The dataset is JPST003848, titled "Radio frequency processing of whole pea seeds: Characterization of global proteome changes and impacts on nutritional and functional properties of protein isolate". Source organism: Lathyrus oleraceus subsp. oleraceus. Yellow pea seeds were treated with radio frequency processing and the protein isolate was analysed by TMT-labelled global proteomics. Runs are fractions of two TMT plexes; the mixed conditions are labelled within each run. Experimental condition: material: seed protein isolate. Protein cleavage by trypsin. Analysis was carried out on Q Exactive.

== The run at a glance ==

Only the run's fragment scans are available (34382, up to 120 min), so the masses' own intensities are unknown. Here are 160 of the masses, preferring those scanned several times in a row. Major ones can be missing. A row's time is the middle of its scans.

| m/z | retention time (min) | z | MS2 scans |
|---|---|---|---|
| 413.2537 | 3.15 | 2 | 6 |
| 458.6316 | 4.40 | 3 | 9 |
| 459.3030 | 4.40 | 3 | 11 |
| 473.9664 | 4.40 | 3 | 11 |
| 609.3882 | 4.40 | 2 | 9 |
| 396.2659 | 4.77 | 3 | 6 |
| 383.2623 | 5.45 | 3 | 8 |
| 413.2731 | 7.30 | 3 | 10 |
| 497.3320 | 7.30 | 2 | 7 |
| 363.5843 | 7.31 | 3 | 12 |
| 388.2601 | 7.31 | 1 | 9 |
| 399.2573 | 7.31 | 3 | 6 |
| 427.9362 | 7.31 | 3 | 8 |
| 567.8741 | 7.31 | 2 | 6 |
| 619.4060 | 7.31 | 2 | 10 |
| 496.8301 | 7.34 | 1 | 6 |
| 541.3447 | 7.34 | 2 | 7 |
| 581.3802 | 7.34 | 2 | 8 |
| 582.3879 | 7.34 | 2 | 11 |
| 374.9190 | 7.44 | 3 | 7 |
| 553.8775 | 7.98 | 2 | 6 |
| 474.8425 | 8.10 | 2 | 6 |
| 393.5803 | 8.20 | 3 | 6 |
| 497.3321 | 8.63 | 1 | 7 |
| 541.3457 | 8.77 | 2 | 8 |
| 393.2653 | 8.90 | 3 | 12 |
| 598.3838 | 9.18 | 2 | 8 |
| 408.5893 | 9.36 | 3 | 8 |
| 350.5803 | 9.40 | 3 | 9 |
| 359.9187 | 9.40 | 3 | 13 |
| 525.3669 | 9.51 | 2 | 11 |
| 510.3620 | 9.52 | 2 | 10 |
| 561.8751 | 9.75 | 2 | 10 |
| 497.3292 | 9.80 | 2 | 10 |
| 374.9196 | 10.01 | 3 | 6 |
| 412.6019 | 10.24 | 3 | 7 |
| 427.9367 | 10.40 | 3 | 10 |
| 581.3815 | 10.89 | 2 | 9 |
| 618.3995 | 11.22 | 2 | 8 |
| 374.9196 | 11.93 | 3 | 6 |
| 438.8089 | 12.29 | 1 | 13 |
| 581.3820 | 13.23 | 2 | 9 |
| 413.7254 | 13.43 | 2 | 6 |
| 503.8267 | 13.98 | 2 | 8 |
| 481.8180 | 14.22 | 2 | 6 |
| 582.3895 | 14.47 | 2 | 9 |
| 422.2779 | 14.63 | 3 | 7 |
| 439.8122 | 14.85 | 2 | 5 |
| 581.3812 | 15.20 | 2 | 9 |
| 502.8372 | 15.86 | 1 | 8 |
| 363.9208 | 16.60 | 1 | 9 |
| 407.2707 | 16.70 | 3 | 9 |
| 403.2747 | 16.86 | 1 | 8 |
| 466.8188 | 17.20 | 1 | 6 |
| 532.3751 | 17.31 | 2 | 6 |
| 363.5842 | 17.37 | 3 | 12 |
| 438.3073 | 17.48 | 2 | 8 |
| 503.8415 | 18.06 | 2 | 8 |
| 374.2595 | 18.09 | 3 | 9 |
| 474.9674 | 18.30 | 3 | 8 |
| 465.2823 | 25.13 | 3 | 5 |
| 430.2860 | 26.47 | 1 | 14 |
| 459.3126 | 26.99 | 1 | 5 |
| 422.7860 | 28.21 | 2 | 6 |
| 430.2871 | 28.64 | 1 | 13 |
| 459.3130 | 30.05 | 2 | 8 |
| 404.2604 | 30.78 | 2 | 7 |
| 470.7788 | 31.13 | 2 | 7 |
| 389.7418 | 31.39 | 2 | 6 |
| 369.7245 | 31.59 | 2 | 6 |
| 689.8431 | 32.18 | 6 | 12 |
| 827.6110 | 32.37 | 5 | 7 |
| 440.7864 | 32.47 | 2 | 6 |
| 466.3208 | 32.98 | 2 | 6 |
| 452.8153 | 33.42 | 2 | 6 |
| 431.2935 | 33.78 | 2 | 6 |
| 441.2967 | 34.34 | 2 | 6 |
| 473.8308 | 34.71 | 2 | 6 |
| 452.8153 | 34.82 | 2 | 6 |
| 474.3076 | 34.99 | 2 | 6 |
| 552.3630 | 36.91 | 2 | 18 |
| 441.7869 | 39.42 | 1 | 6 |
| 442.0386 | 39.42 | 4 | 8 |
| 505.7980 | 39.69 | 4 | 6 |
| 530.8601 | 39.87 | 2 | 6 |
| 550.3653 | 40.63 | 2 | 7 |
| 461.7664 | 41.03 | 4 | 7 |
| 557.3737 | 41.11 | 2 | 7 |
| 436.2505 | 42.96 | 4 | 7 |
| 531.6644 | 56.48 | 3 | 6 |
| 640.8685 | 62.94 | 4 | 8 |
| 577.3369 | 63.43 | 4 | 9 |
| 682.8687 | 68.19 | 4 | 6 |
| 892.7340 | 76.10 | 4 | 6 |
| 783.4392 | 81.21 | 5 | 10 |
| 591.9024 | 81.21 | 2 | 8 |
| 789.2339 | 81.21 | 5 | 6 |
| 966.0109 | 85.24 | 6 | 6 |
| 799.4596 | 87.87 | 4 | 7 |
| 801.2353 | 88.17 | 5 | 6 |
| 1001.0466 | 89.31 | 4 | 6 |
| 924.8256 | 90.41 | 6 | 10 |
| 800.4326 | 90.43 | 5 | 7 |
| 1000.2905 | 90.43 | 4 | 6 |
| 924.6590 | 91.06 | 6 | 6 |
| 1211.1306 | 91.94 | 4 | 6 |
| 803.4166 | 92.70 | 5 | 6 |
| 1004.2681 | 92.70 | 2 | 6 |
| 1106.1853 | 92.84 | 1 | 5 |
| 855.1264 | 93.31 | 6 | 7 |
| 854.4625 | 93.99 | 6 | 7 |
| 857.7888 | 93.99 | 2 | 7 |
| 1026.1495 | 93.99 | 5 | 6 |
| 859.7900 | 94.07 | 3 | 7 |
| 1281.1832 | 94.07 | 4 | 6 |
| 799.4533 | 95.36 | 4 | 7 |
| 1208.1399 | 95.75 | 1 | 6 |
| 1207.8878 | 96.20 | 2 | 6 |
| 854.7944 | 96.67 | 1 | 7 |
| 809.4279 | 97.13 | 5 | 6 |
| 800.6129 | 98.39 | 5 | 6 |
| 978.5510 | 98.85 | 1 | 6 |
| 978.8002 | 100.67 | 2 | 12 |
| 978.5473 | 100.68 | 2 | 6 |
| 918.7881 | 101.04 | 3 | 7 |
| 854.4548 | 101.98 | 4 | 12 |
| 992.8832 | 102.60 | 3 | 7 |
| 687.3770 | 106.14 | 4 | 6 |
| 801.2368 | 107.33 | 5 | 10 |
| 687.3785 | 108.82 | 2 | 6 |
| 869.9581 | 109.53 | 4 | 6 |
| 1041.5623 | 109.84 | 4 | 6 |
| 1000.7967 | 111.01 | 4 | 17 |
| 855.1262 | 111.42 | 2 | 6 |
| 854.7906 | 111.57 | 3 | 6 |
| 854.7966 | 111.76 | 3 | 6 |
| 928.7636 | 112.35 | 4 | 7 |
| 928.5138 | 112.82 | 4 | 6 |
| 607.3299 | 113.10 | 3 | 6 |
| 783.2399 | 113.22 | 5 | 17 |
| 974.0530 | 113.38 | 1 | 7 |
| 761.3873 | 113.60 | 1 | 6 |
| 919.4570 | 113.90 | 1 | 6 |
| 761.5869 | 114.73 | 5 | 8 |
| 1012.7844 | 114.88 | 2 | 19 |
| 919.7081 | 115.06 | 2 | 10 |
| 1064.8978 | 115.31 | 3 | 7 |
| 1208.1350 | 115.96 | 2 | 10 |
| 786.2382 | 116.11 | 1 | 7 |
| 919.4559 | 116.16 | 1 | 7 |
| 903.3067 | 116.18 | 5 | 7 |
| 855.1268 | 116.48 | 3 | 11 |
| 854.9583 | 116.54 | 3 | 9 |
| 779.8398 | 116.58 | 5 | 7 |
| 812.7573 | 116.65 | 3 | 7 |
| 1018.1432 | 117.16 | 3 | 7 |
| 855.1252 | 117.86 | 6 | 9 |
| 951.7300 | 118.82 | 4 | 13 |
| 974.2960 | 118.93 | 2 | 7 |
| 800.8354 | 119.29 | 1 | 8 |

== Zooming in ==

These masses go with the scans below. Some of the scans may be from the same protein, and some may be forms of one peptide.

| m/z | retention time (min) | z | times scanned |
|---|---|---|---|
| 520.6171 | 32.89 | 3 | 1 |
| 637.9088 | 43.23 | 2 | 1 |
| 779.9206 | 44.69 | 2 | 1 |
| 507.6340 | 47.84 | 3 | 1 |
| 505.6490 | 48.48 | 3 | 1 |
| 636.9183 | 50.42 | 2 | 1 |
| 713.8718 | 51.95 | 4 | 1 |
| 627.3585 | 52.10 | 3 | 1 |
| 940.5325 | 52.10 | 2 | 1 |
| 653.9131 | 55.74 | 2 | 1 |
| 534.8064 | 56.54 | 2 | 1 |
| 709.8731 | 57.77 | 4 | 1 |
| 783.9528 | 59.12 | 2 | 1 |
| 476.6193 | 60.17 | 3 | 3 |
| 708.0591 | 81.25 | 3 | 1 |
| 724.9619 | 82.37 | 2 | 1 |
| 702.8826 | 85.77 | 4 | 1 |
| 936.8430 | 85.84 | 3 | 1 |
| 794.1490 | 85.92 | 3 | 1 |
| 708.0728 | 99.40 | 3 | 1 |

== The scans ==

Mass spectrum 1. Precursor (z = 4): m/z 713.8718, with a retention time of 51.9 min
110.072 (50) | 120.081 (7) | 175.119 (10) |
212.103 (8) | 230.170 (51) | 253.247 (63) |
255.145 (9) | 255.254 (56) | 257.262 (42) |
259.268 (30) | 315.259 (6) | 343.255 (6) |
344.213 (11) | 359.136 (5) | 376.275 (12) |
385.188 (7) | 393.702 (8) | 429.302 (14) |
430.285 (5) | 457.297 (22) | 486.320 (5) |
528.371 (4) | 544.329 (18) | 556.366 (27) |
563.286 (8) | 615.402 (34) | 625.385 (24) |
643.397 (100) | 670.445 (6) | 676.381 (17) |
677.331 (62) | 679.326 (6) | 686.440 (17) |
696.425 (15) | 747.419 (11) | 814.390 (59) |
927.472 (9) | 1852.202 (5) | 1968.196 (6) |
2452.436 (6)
Top candidate: [+229.1629]-IC[+45.9877]ANHLILPNM[+15.9949]TVQEHAGNEK[+229.1629] (very likely, 90%)
Protein: Ran-binding protein 1 c (KIW84_012648, A0A9D5BI24)
Annotated peaks: immonium H (110.07), cleaved tag (230.17), a_1 (315.26), b_1 (343.26), internal PNM[+15.9949] (359.14), y_1 (376.28), b_3 (563.29), y_4 (676.38), b_4 (677.33), y_5 (747.42), b_5 (814.39), b_6 (927.47)

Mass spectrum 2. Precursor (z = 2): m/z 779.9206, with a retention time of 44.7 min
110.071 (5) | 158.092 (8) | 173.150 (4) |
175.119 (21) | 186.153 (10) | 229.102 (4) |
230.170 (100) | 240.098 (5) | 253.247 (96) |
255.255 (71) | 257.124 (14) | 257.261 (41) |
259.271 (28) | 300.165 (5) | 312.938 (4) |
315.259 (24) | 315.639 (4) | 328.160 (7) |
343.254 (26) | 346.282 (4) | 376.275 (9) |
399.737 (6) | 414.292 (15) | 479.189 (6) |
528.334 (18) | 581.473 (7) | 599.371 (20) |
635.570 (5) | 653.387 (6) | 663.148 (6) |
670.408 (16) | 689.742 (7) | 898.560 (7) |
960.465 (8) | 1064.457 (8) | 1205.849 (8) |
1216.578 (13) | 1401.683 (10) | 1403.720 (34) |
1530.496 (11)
Top candidate: [TMT6plex]-IANAAQQMANAAR (near certain, 99%)
Protein: Vacuolar protein sorting-associated protein 35 (KIW84_024453, A0A9D5B7Q8)
Annotated peaks: y_1-17 (158.09), y_1 (175.12), cleaved tag (230.17), internal ANA (257.12), y_3-17 (300.17), a_1 (315.26), internal AQQ (328.16), b_1 (343.25), b_2 (414.29), b_3 (528.33), b_4 (599.37), b_5-17 (653.39), b_5 (670.41), y_9 (960.47), y_12 (1216.58)

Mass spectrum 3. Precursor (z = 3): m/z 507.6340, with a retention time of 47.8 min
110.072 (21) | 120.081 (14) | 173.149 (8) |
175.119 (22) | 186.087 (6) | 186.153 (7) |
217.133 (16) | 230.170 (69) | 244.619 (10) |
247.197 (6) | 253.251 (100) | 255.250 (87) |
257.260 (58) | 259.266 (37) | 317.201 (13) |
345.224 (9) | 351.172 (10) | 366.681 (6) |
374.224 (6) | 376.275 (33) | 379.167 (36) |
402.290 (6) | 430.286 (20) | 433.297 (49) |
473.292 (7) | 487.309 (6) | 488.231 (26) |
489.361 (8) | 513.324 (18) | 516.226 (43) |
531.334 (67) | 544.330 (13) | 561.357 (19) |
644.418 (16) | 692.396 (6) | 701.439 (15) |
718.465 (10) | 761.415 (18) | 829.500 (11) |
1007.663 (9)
Top candidate: [TMT6plex]-SLTIGQMQGK[TMT6plex] (near certain, 99%)
Protein: Protein phosphatase methylesterase 1 (KIW84_025482, A0A9D4YKK5)
Annotated peaks: cleaved tag (230.17), b_1 (317.20), y_1 (376.28), a_2 (402.29), b_2 (430.29), y_2 (433.30), b_3-18 (513.32), b_3 (531.33), y_3-17 (544.33), y_3 (561.36), b_4 (644.42), y_4 (692.40), b_5 (701.44), b_6 (829.50)

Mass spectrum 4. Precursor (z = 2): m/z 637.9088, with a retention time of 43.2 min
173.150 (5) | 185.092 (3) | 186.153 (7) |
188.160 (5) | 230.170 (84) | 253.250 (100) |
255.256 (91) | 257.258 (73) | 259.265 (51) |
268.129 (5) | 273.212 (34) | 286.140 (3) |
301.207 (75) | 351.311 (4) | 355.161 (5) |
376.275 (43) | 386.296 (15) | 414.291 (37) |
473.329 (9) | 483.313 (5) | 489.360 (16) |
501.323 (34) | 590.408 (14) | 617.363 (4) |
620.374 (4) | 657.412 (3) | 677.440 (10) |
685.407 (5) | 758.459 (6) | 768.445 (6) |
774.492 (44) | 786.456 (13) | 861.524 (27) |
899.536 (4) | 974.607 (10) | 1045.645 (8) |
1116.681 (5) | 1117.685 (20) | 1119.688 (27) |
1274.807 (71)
Top candidate: [TMT6plex]-AISPSTIK[TMT6plex] (near certain, 99%)
Protein: Chalcone-flavonone isomerase family protein (KIW84_052157, A0A9D5AEJ6)
Annotated peaks: internal SP (185.09), cleaved tag (230.17), internal PST-18 (268.13), a_1 (273.21), internal PST (286.14), b_1 (301.21), y_1 (376.28), a_2 (386.30), b_2 (414.29), a_3 (473.33), b_3-18 (483.31), y_2 (489.36), b_3 (501.32), y_3 (590.41), a_5 (657.41), y_4 (677.44), b_5 (685.41), a_6 (758.46), b_6-18 (768.45), y_5 (774.49), b_6 (786.46), y_6 (861.52), b_7 (899.54), y_7 (974.61), p (1274.81)

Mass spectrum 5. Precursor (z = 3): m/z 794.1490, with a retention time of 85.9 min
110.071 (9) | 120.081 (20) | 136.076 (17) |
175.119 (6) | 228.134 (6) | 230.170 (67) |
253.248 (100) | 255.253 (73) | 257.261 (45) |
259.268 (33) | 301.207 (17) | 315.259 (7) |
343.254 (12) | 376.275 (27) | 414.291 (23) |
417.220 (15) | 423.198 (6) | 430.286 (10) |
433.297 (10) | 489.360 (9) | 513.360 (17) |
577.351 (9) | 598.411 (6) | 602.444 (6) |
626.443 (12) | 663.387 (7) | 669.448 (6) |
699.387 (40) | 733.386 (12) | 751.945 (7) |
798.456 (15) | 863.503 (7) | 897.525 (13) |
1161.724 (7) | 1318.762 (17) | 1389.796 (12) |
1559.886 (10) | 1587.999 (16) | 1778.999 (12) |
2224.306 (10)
Top candidate: [TMT6plex]-ISTSDK[TMT6plex]VEALFELIK[TMT6plex] (near certain, 99%)
Protein: Vacuolar protein sorting-associated protein 35 (KIW84_024453, A0A9D5B7Q8)
Annotated peaks: immonium F (120.08), cleaved tag (230.17), a_1 (315.26), b_1 (343.25), y_1 (376.28), b_2 (430.29), y_2 (489.36), y_3 (602.44), b_5 (733.39), b_10^2+ (751.95), b_8 (1318.76), b_9 (1389.80), b_12 (1779.00)

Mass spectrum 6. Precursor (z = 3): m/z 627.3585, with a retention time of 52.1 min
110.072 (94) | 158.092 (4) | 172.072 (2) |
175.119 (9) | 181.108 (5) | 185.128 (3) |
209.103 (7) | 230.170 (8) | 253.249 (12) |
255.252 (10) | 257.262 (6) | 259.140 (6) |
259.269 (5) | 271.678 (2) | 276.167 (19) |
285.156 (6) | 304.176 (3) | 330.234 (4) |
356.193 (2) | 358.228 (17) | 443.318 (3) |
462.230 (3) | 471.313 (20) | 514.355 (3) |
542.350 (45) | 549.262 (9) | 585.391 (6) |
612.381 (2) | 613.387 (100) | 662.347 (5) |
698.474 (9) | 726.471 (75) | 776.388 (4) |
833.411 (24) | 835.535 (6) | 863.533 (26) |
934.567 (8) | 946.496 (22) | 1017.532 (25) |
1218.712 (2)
Top candidate: [TMT6plex]-QLAALHALGNISGETR (near certain, 99%)
Protein: ARM repeat superfamily protein (KIW84_075582, A0A9D4VX26)
Annotated peaks: immonium H (110.07), y_1-17 (158.09), internal GN (172.07), y_1 (175.12), internal HA-28 (181.11), internal LA (185.13), internal HA (209.10), cleaved tag (230.17), y_2-17 (259.14), y_2 (276.17), internal LGN (285.16), a_1 (330.23), internal ALGN (356.19), b_1 (358.23), a_2 (443.32), y_4 (462.23), b_2 (471.31), a_3 (514.36), b_3 (542.35), y_5 (549.26), a_4 (585.39), b_4 (613.39), y_6 (662.35), a_5 (698.47), b_5 (726.47), y_7 (776.39), y_8 (833.41), a_6 (835.54), b_6 (863.53), b_7 (934.57), y_9 (946.50), y_10 (1017.53), b_10 (1218.71)

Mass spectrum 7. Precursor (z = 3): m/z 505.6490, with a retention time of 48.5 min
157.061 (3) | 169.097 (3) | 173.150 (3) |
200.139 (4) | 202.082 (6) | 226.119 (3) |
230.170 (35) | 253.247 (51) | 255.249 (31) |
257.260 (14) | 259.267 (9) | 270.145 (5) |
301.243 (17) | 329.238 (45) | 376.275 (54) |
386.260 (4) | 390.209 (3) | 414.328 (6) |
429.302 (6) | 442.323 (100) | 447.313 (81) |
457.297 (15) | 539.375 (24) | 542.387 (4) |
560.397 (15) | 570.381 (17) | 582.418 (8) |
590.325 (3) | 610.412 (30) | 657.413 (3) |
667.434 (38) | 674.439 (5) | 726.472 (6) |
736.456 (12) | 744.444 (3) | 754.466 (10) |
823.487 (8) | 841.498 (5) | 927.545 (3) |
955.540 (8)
Top candidate: [TMT6plex]-VLPAGSSNLAK[TMT6plex] (near certain, 99%)
Protein: Small ribosomal subunit protein uS17 (KIW84_060453, A0A9D5A586)
Annotated peaks: internal PA (169.10), internal SN (202.08), internal PAG (226.12), cleaved tag (230.17), a_1 (301.24), b_1 (329.24), y_1 (376.28), a_2 (414.33), y_2-18 (429.30), b_2 (442.32), y_2 (447.31), b_3 (539.38), y_3-18 (542.39), y_3 (560.40), a_4 (582.42), b_4 (610.41), y_4-17 (657.41), b_5 (667.43), y_4 (674.44), a_6 (726.47), b_6-18 (736.46), y_5-17 (744.44), b_6 (754.47), b_7-18 (823.49), b_7 (841.50), a_8 (927.55), b_8 (955.54)

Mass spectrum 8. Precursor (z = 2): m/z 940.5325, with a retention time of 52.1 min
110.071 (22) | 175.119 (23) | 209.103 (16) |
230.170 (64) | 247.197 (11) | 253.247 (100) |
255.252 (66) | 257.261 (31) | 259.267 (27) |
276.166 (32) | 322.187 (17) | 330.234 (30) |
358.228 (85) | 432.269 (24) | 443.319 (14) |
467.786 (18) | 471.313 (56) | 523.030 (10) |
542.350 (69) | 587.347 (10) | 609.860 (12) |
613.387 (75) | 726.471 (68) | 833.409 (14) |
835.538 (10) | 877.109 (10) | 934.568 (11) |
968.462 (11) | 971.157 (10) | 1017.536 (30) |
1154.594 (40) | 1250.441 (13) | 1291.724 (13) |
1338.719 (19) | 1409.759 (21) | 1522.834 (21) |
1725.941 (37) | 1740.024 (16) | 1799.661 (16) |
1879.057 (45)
Same neutral mass as scan 6, in a different charge state and at about the same time. Shared peaks include scan 6's b_3, b_4, b_5, b_7, y_1, y_2, y_8 and y_10.
Top candidate: [TMT6plex]-QLAALHALGNISGETR (near certain, 99%)
Protein: ARM repeat superfamily protein (KIW84_075582, A0A9D4VX26)
Annotated peaks: immonium H (110.07), y_1 (175.12), internal HA (209.10), cleaved tag (230.17), y_2 (276.17), internal ALH (322.19), a_1 (330.23), b_1 (358.23), a_2 (443.32), b_2 (471.31), b_3 (542.35), b_10^2+ (609.86), b_4 (613.39), b_5 (726.47), y_8 (833.41), b_7 (934.57), y_10 (1017.54), y_11 (1154.59), y_13 (1338.72), y_14 (1409.76), y_15 (1522.83)

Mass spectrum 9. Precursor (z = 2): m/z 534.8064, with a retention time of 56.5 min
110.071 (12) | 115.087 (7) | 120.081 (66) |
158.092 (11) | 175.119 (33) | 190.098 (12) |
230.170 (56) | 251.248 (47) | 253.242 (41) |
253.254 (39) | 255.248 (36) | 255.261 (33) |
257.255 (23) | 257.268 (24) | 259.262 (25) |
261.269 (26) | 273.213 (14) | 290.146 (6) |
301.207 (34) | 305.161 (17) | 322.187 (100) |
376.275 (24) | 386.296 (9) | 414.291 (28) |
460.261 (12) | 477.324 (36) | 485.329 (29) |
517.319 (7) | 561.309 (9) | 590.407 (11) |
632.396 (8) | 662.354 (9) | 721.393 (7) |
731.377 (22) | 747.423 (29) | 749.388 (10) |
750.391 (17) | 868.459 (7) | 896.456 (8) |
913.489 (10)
Top candidate: [TMT6plex]-AIAFDFR (near certain, 99%)
Protein: AB hydrolase-1 domain-containing protein (KIW84_057505, A0A9D4X193)
Annotated peaks: immonium F (120.08), y_1-17 (158.09), y_1 (175.12), cleaved tag (230.17), a_1 (273.21), b_1 (301.21), y_2-17 (305.16), y_2 (322.19), a_2 (386.30), b_2 (414.29), b_3 (485.33), b_4 (632.40), b_5 (747.42), y_6-18 (750.39)

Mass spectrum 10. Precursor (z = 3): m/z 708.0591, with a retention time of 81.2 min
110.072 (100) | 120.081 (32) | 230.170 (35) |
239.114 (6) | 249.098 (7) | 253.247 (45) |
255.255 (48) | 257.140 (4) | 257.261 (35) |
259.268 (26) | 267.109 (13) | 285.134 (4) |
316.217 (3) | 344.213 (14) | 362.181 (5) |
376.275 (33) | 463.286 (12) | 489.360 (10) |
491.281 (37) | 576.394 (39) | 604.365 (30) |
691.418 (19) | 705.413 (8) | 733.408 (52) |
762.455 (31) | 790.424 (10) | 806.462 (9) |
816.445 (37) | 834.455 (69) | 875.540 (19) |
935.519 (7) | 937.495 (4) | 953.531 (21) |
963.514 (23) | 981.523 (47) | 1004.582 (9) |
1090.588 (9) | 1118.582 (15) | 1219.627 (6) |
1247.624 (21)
Top candidate: [TMT6plex]-NFIETFHEIADSLK[TMT6plex] (near certain, 99%)
Protein: Ran-binding protein 1 c (KIW84_012648, A0A9D5BI24)
Annotated peaks: immonium H (110.07), immonium F (120.08), cleaved tag (230.17), internal HE-28 (239.11), internal HE-18 (249.10), internal FH-28 (257.14), internal HE (267.11), internal FH (285.13), a_1 (316.22), b_1 (344.21), y_1 (376.28), a_2 (463.29), y_2 (489.36), b_2 (491.28), y_3 (576.39), b_3 (604.37), y_4 (691.42), a_4 (705.41), b_4 (733.41), y_5 (762.46), a_5 (806.46), y_12^2+ (816.45), b_5 (834.46), y_6 (875.54), a_6 (953.53), b_6-18 (963.51), b_6 (981.52), y_7 (1004.58), a_7 (1090.59), b_7 (1118.58), a_8 (1219.63), b_8 (1247.62)

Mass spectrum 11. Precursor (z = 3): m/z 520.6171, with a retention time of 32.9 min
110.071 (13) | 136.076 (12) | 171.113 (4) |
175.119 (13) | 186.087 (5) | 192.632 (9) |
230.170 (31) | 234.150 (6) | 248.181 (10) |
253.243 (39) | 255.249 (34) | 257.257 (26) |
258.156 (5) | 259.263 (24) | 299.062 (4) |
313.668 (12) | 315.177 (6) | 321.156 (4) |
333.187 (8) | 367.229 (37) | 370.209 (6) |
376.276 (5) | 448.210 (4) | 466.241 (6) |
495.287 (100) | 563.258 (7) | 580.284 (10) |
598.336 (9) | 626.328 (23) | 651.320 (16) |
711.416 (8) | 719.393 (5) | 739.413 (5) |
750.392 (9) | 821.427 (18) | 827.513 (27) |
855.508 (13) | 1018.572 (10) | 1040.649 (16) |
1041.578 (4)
Top candidate: [TMT6plex]-HQMIAVANAGYR (near certain, 99%)
Protein: AB hydrolase-1 domain-containing protein (KIW84_057505, A0A9D4X193)
Annotated peaks: immonium H (110.07), immonium Y (136.08), internal AV (171.11), y_1 (175.12), internal AN (186.09), cleaved tag (230.17), b_3^2+ (313.67), y_2-17 (321.16), b_1 (367.23), b_4^2+ (370.21), y_4 (466.24), b_2 (495.29), y_5-17 (563.26), y_5 (580.28), a_3 (598.34), b_3 (626.33), y_6 (651.32), a_4 (711.42), b_4 (739.41), y_7 (750.39), y_8 (821.43)

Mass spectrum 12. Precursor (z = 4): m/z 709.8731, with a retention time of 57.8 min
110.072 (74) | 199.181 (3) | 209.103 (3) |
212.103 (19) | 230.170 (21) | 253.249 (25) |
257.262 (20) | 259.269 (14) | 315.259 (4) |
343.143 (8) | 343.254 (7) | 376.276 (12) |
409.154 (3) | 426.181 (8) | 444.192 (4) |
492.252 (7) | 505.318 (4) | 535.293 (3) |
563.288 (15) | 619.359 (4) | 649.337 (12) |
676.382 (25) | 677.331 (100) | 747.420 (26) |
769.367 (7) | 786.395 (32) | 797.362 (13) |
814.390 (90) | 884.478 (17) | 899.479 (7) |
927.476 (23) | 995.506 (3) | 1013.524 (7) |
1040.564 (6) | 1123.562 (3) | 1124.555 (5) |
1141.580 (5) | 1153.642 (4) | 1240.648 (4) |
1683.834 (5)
Compared with scan 1, this peptide measures about 15.99 Da lighter. Recurring here: that scan's b_1, b_3, b_4, b_5, b_6, y_1, y_4 and y_5.
Top candidate: [+229.1629]-IC[+45.9877]ANHLILPNMTVQEHAGNEK[+229.1629] (very likely, 90%)
Protein: Ran-binding protein 1 c (KIW84_012648, A0A9D5BI24)
Annotated peaks: immonium H (110.07), internal HA (209.10), internal PN (212.10), cleaved tag (230.17), a_1 (315.26), internal PNM (343.14), b_1 (343.25), y_1 (376.28), internal PNMT (444.19), b_2 (492.25), y_2 (505.32), a_3 (535.29), b_3 (563.29), y_3 (619.36), a_4 (649.34), y_4 (676.38), b_4 (677.33), y_5 (747.42), a_5 (786.40), b_5-17 (797.36), b_5 (814.39), y_6 (884.48), a_6 (899.48), b_6 (927.48), y_7-18 (995.51), y_7 (1013.52), b_7 (1040.56), y_8-18 (1123.56), y_8-17 (1124.56), y_8 (1141.58), b_8 (1153.64), y_9 (1240.65), y_13 (1683.83)

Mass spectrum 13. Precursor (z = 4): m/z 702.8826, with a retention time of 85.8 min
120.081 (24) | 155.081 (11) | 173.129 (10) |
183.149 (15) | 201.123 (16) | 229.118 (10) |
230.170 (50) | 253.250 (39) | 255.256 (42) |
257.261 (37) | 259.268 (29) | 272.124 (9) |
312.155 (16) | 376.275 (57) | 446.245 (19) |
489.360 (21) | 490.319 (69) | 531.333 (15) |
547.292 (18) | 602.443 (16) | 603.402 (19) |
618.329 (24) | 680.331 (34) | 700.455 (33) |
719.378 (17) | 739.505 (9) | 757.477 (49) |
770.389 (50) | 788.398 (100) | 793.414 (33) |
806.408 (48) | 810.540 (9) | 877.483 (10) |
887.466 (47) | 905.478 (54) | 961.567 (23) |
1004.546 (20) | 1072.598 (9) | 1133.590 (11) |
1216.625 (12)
Top candidate: [+229.1629]-TVTC[+45.9877]LVENLDNSYTVAAHLIK[+229.1629] (very likely, 90%)
Protein: ARM repeat superfamily protein (KIW84_075582, A0A9D4VX26)
Annotated peaks: cleaved tag (230.17), y_1 (376.28), y_2 (489.36), b_3 (531.33), y_3 (602.44), b_4 (680.33), y_4 (739.51), b_5 (793.41), y_5 (810.54)

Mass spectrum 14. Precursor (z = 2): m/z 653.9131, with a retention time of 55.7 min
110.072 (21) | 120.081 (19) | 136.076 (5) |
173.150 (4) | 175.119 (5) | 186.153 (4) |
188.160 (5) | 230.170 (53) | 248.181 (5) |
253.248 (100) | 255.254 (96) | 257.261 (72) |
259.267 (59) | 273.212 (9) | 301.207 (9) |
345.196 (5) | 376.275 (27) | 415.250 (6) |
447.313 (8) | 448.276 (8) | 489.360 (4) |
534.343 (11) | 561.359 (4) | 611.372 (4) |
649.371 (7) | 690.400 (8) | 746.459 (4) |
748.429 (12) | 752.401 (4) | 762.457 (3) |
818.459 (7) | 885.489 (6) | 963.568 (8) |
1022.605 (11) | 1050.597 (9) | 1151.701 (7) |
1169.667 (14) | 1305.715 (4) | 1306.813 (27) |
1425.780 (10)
Top candidate: [TMT6plex]-AFIEQLK[TMT6plex] (very likely, 90%)
Protein: xanthine dehydrogenase (KIW84_057904, A0A9D4X7D8)
Annotated peaks: immonium F (120.08), cleaved tag (230.17), a_1 (273.21), b_1 (301.21), y_1 (376.28), b_2 (448.28), y_2 (489.36), b_3 (561.36), b_4 (690.40), y_4 (746.46), b_5 (818.46), p (1306.81)

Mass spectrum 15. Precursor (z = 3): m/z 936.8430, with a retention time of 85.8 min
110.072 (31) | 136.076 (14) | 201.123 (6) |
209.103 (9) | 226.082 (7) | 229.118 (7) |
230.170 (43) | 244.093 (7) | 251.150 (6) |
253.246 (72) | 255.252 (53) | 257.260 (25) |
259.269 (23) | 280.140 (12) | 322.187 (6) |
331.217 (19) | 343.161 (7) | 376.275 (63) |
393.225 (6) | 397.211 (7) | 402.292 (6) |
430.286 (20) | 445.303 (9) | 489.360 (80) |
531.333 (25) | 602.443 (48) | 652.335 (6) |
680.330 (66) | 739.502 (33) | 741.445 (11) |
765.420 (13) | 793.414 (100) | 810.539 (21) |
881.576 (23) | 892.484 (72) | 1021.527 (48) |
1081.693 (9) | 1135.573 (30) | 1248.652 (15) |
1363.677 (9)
The same neutral mass as scan 13, in a different charge state and at about the same time. Recurring here: that scan's b_3, b_4, b_5, y_1, y_2, y_3, y_4 and y_5.
Top candidate: [+229.1629]-TVTC[+45.9877]LVENLDNSYTVAAHLIK[+229.1629] (very likely, 90%)
Protein: ARM repeat superfamily protein (KIW84_075582, A0A9D4VX26)
Annotated peaks: immonium H (110.07), immonium Y (136.08), internal VT (201.12), internal AH (209.10), internal EN-18 (226.08), internal VE (229.12), cleaved tag (230.17), internal EN (244.09), internal HL (251.15), internal AAH (280.14), internal AHL (322.19), b_1 (331.22), internal VEN (343.16), y_1 (376.28), internal AAHL (393.23), a_2 (402.29), b_2 (430.29), y_2 (489.36), b_3 (531.33), y_3 (602.44), a_4 (652.34), b_4 (680.33), y_4 (739.50), a_5 (765.42), b_5 (793.41), y_5 (810.54), y_6 (881.58), b_6 (892.48), b_7 (1021.53), y_8 (1081.69), b_8 (1135.57), b_9 (1248.65), b_10 (1363.68)

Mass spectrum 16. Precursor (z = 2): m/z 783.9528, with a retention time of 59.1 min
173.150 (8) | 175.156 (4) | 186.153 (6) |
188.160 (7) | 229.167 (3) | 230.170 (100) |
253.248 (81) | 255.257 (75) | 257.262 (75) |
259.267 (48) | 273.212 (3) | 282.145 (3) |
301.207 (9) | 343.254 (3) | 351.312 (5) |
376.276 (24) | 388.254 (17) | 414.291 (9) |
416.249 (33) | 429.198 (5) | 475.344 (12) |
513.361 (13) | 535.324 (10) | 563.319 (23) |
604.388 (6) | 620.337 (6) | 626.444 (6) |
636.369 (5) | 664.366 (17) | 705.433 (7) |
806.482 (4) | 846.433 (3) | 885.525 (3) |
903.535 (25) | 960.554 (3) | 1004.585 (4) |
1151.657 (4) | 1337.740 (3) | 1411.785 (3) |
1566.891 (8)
Top candidate: [TMT6plex]-WFTPTTEVK[TMT6plex] (near certain, 99%)
Protein: Uncharacterized protein (KIW84_061705, A0A9D4W350)
Annotated peaks: cleaved tag (230.17), y_1 (376.28), a_1 (388.25), b_1 (416.25), internal PTTE (429.20), y_2 (475.34), a_2 (535.32), b_2 (563.32), y_3 (604.39), a_3 (636.37), b_3 (664.37), y_4 (705.43), y_5 (806.48), y_6-18 (885.53), y_6 (903.54), y_7 (1004.59), y_8 (1151.66), p (1566.89)

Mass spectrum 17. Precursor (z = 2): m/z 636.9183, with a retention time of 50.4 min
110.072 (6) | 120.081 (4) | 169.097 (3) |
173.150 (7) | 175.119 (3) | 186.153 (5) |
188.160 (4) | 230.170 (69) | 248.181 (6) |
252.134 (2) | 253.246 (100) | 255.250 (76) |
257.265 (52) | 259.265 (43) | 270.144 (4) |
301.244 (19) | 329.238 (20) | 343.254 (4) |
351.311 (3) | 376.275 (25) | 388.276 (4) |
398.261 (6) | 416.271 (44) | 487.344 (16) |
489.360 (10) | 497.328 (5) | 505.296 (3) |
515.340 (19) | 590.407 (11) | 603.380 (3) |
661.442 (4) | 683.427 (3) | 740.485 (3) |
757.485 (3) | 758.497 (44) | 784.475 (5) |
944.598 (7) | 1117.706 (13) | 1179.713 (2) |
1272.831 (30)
Top candidate: [TMT6plex]-VSVPATLK[TMT6plex] (near certain, 99%)
Protein: Protein phosphatase methylesterase 1 (KIW84_025482, A0A9D4YKK5)
Annotated peaks: cleaved tag (230.17), internal PAT-18 (252.13), internal PAT (270.14), a_1 (301.24), b_1 (329.24), y_1 (376.28), a_2 (388.28), b_2-18 (398.26), b_2 (416.27), a_3 (487.34), y_2 (489.36), b_3-18 (497.33), b_3 (515.34), y_3 (590.41), y_4 (661.44), b_5 (683.43), y_5-18 (740.49), y_5 (758.50), b_6 (784.48), y_7 (944.60), p (1272.83)

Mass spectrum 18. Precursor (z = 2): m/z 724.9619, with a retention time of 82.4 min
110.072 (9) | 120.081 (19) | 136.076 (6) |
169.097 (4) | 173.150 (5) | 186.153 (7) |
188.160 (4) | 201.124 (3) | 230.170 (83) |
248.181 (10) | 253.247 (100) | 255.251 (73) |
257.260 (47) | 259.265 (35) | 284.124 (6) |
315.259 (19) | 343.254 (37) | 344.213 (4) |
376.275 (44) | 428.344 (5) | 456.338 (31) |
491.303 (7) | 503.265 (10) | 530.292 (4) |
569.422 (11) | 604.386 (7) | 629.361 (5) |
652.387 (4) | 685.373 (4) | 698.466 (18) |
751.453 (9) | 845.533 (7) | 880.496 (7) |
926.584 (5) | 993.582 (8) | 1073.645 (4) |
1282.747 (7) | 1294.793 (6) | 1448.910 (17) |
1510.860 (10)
Top candidate: [TMT6plex]-LIIEFLDK[TMT6plex] (near certain, 99%)
Protein: AB hydrolase-1 domain-containing protein (KIW84_057505, A0A9D4X193)
Annotated peaks: immonium F (120.08), cleaved tag (230.17), a_1 (315.26), b_1 (343.25), y_1 (376.28), a_2 (428.34), b_2 (456.34), y_2 (491.30), b_3 (569.42), y_3 (604.39), b_4 (698.47), y_4 (751.45), b_5 (845.53), y_5 (880.50), y_6 (993.58), b_7 (1073.65), p (1448.91)

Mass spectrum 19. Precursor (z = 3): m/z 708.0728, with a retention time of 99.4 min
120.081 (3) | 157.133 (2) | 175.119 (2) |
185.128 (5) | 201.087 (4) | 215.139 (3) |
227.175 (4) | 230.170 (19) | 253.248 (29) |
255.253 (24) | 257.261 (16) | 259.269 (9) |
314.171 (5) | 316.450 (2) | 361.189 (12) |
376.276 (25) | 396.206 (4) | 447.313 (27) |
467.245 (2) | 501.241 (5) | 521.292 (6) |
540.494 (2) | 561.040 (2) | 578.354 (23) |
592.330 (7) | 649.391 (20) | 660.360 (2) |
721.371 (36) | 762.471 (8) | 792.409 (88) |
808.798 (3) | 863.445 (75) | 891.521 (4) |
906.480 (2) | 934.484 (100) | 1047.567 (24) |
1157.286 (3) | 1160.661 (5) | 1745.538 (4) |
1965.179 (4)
Top candidate: [TMT6plex]-GYAAEAAAILAELAMAK[TMT6plex] (near certain, 99%)
Protein: protein-serine/threonine phosphatase (KIW84_025424, A0A9D4YKF4)
Annotated peaks: internal AI-28 (157.13), internal AI (185.13), internal AE (201.09), internal IL (227.18), cleaved tag (230.17), internal LAE (314.17), y_1 (376.28), y_2 (447.31), b_3 (521.29), y_3 (578.35), b_4 (592.33), y_4 (649.39), b_5 (721.37), y_5 (762.47), b_6 (792.41), b_7 (863.45), y_6 (891.52), b_8 (934.48), b_9 (1047.57), b_10 (1160.66)

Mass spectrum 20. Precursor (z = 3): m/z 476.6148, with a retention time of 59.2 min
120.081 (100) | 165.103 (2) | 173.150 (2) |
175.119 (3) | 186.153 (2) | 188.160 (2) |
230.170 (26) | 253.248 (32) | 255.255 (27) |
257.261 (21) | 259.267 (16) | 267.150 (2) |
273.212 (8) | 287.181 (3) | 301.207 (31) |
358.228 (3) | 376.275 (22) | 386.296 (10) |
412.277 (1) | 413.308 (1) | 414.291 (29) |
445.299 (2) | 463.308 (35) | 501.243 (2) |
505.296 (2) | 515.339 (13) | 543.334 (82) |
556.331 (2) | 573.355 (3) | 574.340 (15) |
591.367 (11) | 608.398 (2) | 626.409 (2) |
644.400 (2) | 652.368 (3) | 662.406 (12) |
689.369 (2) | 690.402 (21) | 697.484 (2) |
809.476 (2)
Top candidate: [TMT6plex]-AIEFFQSK[TMT6plex] (near certain, 99%)
Protein: Chalcone-flavonone isomerase family protein (KIW84_052157, A0A9D5AEJ6)
Annotated peaks: immonium F (120.08), cleaved tag (230.17), a_1 (273.21), y_3-18^2+ (287.18), b_1 (301.21), y_1 (376.28), a_2 (386.30), b_2 (414.29), y_2-18 (445.30), y_2 (463.31), a_3 (515.34), b_3 (543.33), y_3-18 (573.36), y_3-17 (574.34), y_3 (591.37), a_4 (662.41), b_4 (690.40)

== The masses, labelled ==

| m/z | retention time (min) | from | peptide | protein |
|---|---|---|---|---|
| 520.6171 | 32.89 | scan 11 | [TMT6plex]-HQMIAVANAGYR | AB hydrolase-1 domain-containing protein (A0A9D4X193) |
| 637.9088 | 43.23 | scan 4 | [TMT6plex]-AISPSTIK[TMT6plex] | Chalcone-flavonone isomerase family protein (A0A9D5AEJ6) |
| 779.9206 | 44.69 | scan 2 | [TMT6plex]-IANAAQQMANAAR | Vacuolar protein sorting-associated protein 35 (A0A9D5B7Q8) |
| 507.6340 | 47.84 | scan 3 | [TMT6plex]-SLTIGQMQGK[TMT6plex] | Protein phosphatase methylesterase 1 (A0A9D4YKK5) |
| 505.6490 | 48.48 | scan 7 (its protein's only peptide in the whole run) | [TMT6plex]-VLPAGSSNLAK[TMT6plex] | Small ribosomal subunit protein uS17 (A0A9D5A586) (rests on one peptide) |
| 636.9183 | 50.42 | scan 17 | [TMT6plex]-VSVPATLK[TMT6plex] | Protein phosphatase methylesterase 1 (A0A9D4YKK5) |
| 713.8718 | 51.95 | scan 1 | [+229.1629]-IC[+45.9877]ANHLILPNM[+15.9949]TVQEHAGNEK[+229.1629] | Ran-binding protein 1 c (A0A9D5BI24) |
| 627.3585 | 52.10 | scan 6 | [TMT6plex]-QLAALHALGNISGETR | ARM repeat superfamily protein (A0A9D4VX26) |
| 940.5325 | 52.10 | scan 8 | [TMT6plex]-QLAALHALGNISGETR | ARM repeat superfamily protein (A0A9D4VX26) |
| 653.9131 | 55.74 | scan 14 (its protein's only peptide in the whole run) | [TMT6plex]-AFIEQLK[TMT6plex] | xanthine dehydrogenase (A0A9D4X7D8) (rests on one peptide) |
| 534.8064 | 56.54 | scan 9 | [TMT6plex]-AIAFDFR | AB hydrolase-1 domain-containing protein (A0A9D4X193) |
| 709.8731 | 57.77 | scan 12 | [+229.1629]-IC[+45.9877]ANHLILPNMTVQEHAGNEK[+229.1629] | Ran-binding protein 1 c (A0A9D5BI24) |
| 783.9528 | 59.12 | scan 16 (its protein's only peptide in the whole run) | [TMT6plex]-WFTPTTEVK[TMT6plex] | Uncharacterized protein (A0A9D4W350) (rests on one peptide) |
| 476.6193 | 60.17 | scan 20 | [TMT6plex]-AIEFFQSK[TMT6plex] | Chalcone-flavonone isomerase family protein (A0A9D5AEJ6) |
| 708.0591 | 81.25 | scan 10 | [TMT6plex]-NFIETFHEIADSLK[TMT6plex] | Ran-binding protein 1 c (A0A9D5BI24) |
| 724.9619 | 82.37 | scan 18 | [TMT6plex]-LIIEFLDK[TMT6plex] | AB hydrolase-1 domain-containing protein (A0A9D4X193) |
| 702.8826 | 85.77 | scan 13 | [+229.1629]-TVTC[+45.9877]LVENLDNSYTVAAHLIK[+229.1629] | ARM repeat superfamily protein (A0A9D4VX26) |
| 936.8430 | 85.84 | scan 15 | [+229.1629]-TVTC[+45.9877]LVENLDNSYTVAAHLIK[+229.1629] | ARM repeat superfamily protein (A0A9D4VX26) |
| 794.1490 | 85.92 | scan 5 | [TMT6plex]-ISTSDK[TMT6plex]VEALFELIK[TMT6plex] | Vacuolar protein sorting-associated protein 35 (A0A9D5B7Q8) |
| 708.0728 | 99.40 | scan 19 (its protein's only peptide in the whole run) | [TMT6plex]-GYAAEAAAILAELAMAK[TMT6plex] | protein-serine/threonine phosphatase (A0A9D4YKF4) (rests on one peptide) |

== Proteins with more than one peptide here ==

- Scans 1, 10 and 12: 2 peptides of Ran-binding protein 1 c (KIW84_012648, A0A9D5BI24). These scans cover residues 94-114 and 145-158 of its 225 residues.
- Scans 2 and 5: 2 peptides of Vacuolar protein sorting-associated protein 35 (KIW84_024453, A0A9D5B7Q8). These scans cover residues 445-459 and 696-708 of its 792 residues.
- Scans 3 and 17: 2 peptides of Protein phosphatase methylesterase 1 (KIW84_025482, A0A9D4YKK5). These scans cover residues 225-232 and 284-293 of its 347 residues.
- Scans 4 and 20: 2 peptides of Chalcone-flavonone isomerase family protein (KIW84_052157, A0A9D5AEJ6). These scans cover residues 144-151 and 205-212 of its 224 residues.
- Scans 6, 8, 13 and 15: 2 peptides of ARM repeat superfamily protein (KIW84_075582, A0A9D4VX26). These scans cover residues 97-117 and 360-375 of its 527 residues.
- Scans 9, 11 and 18: 3 peptides of AB hydrolase-1 domain-containing protein (KIW84_057505, A0A9D4X193). These scans cover residues 43-61 and 303-310 of its 313 residues.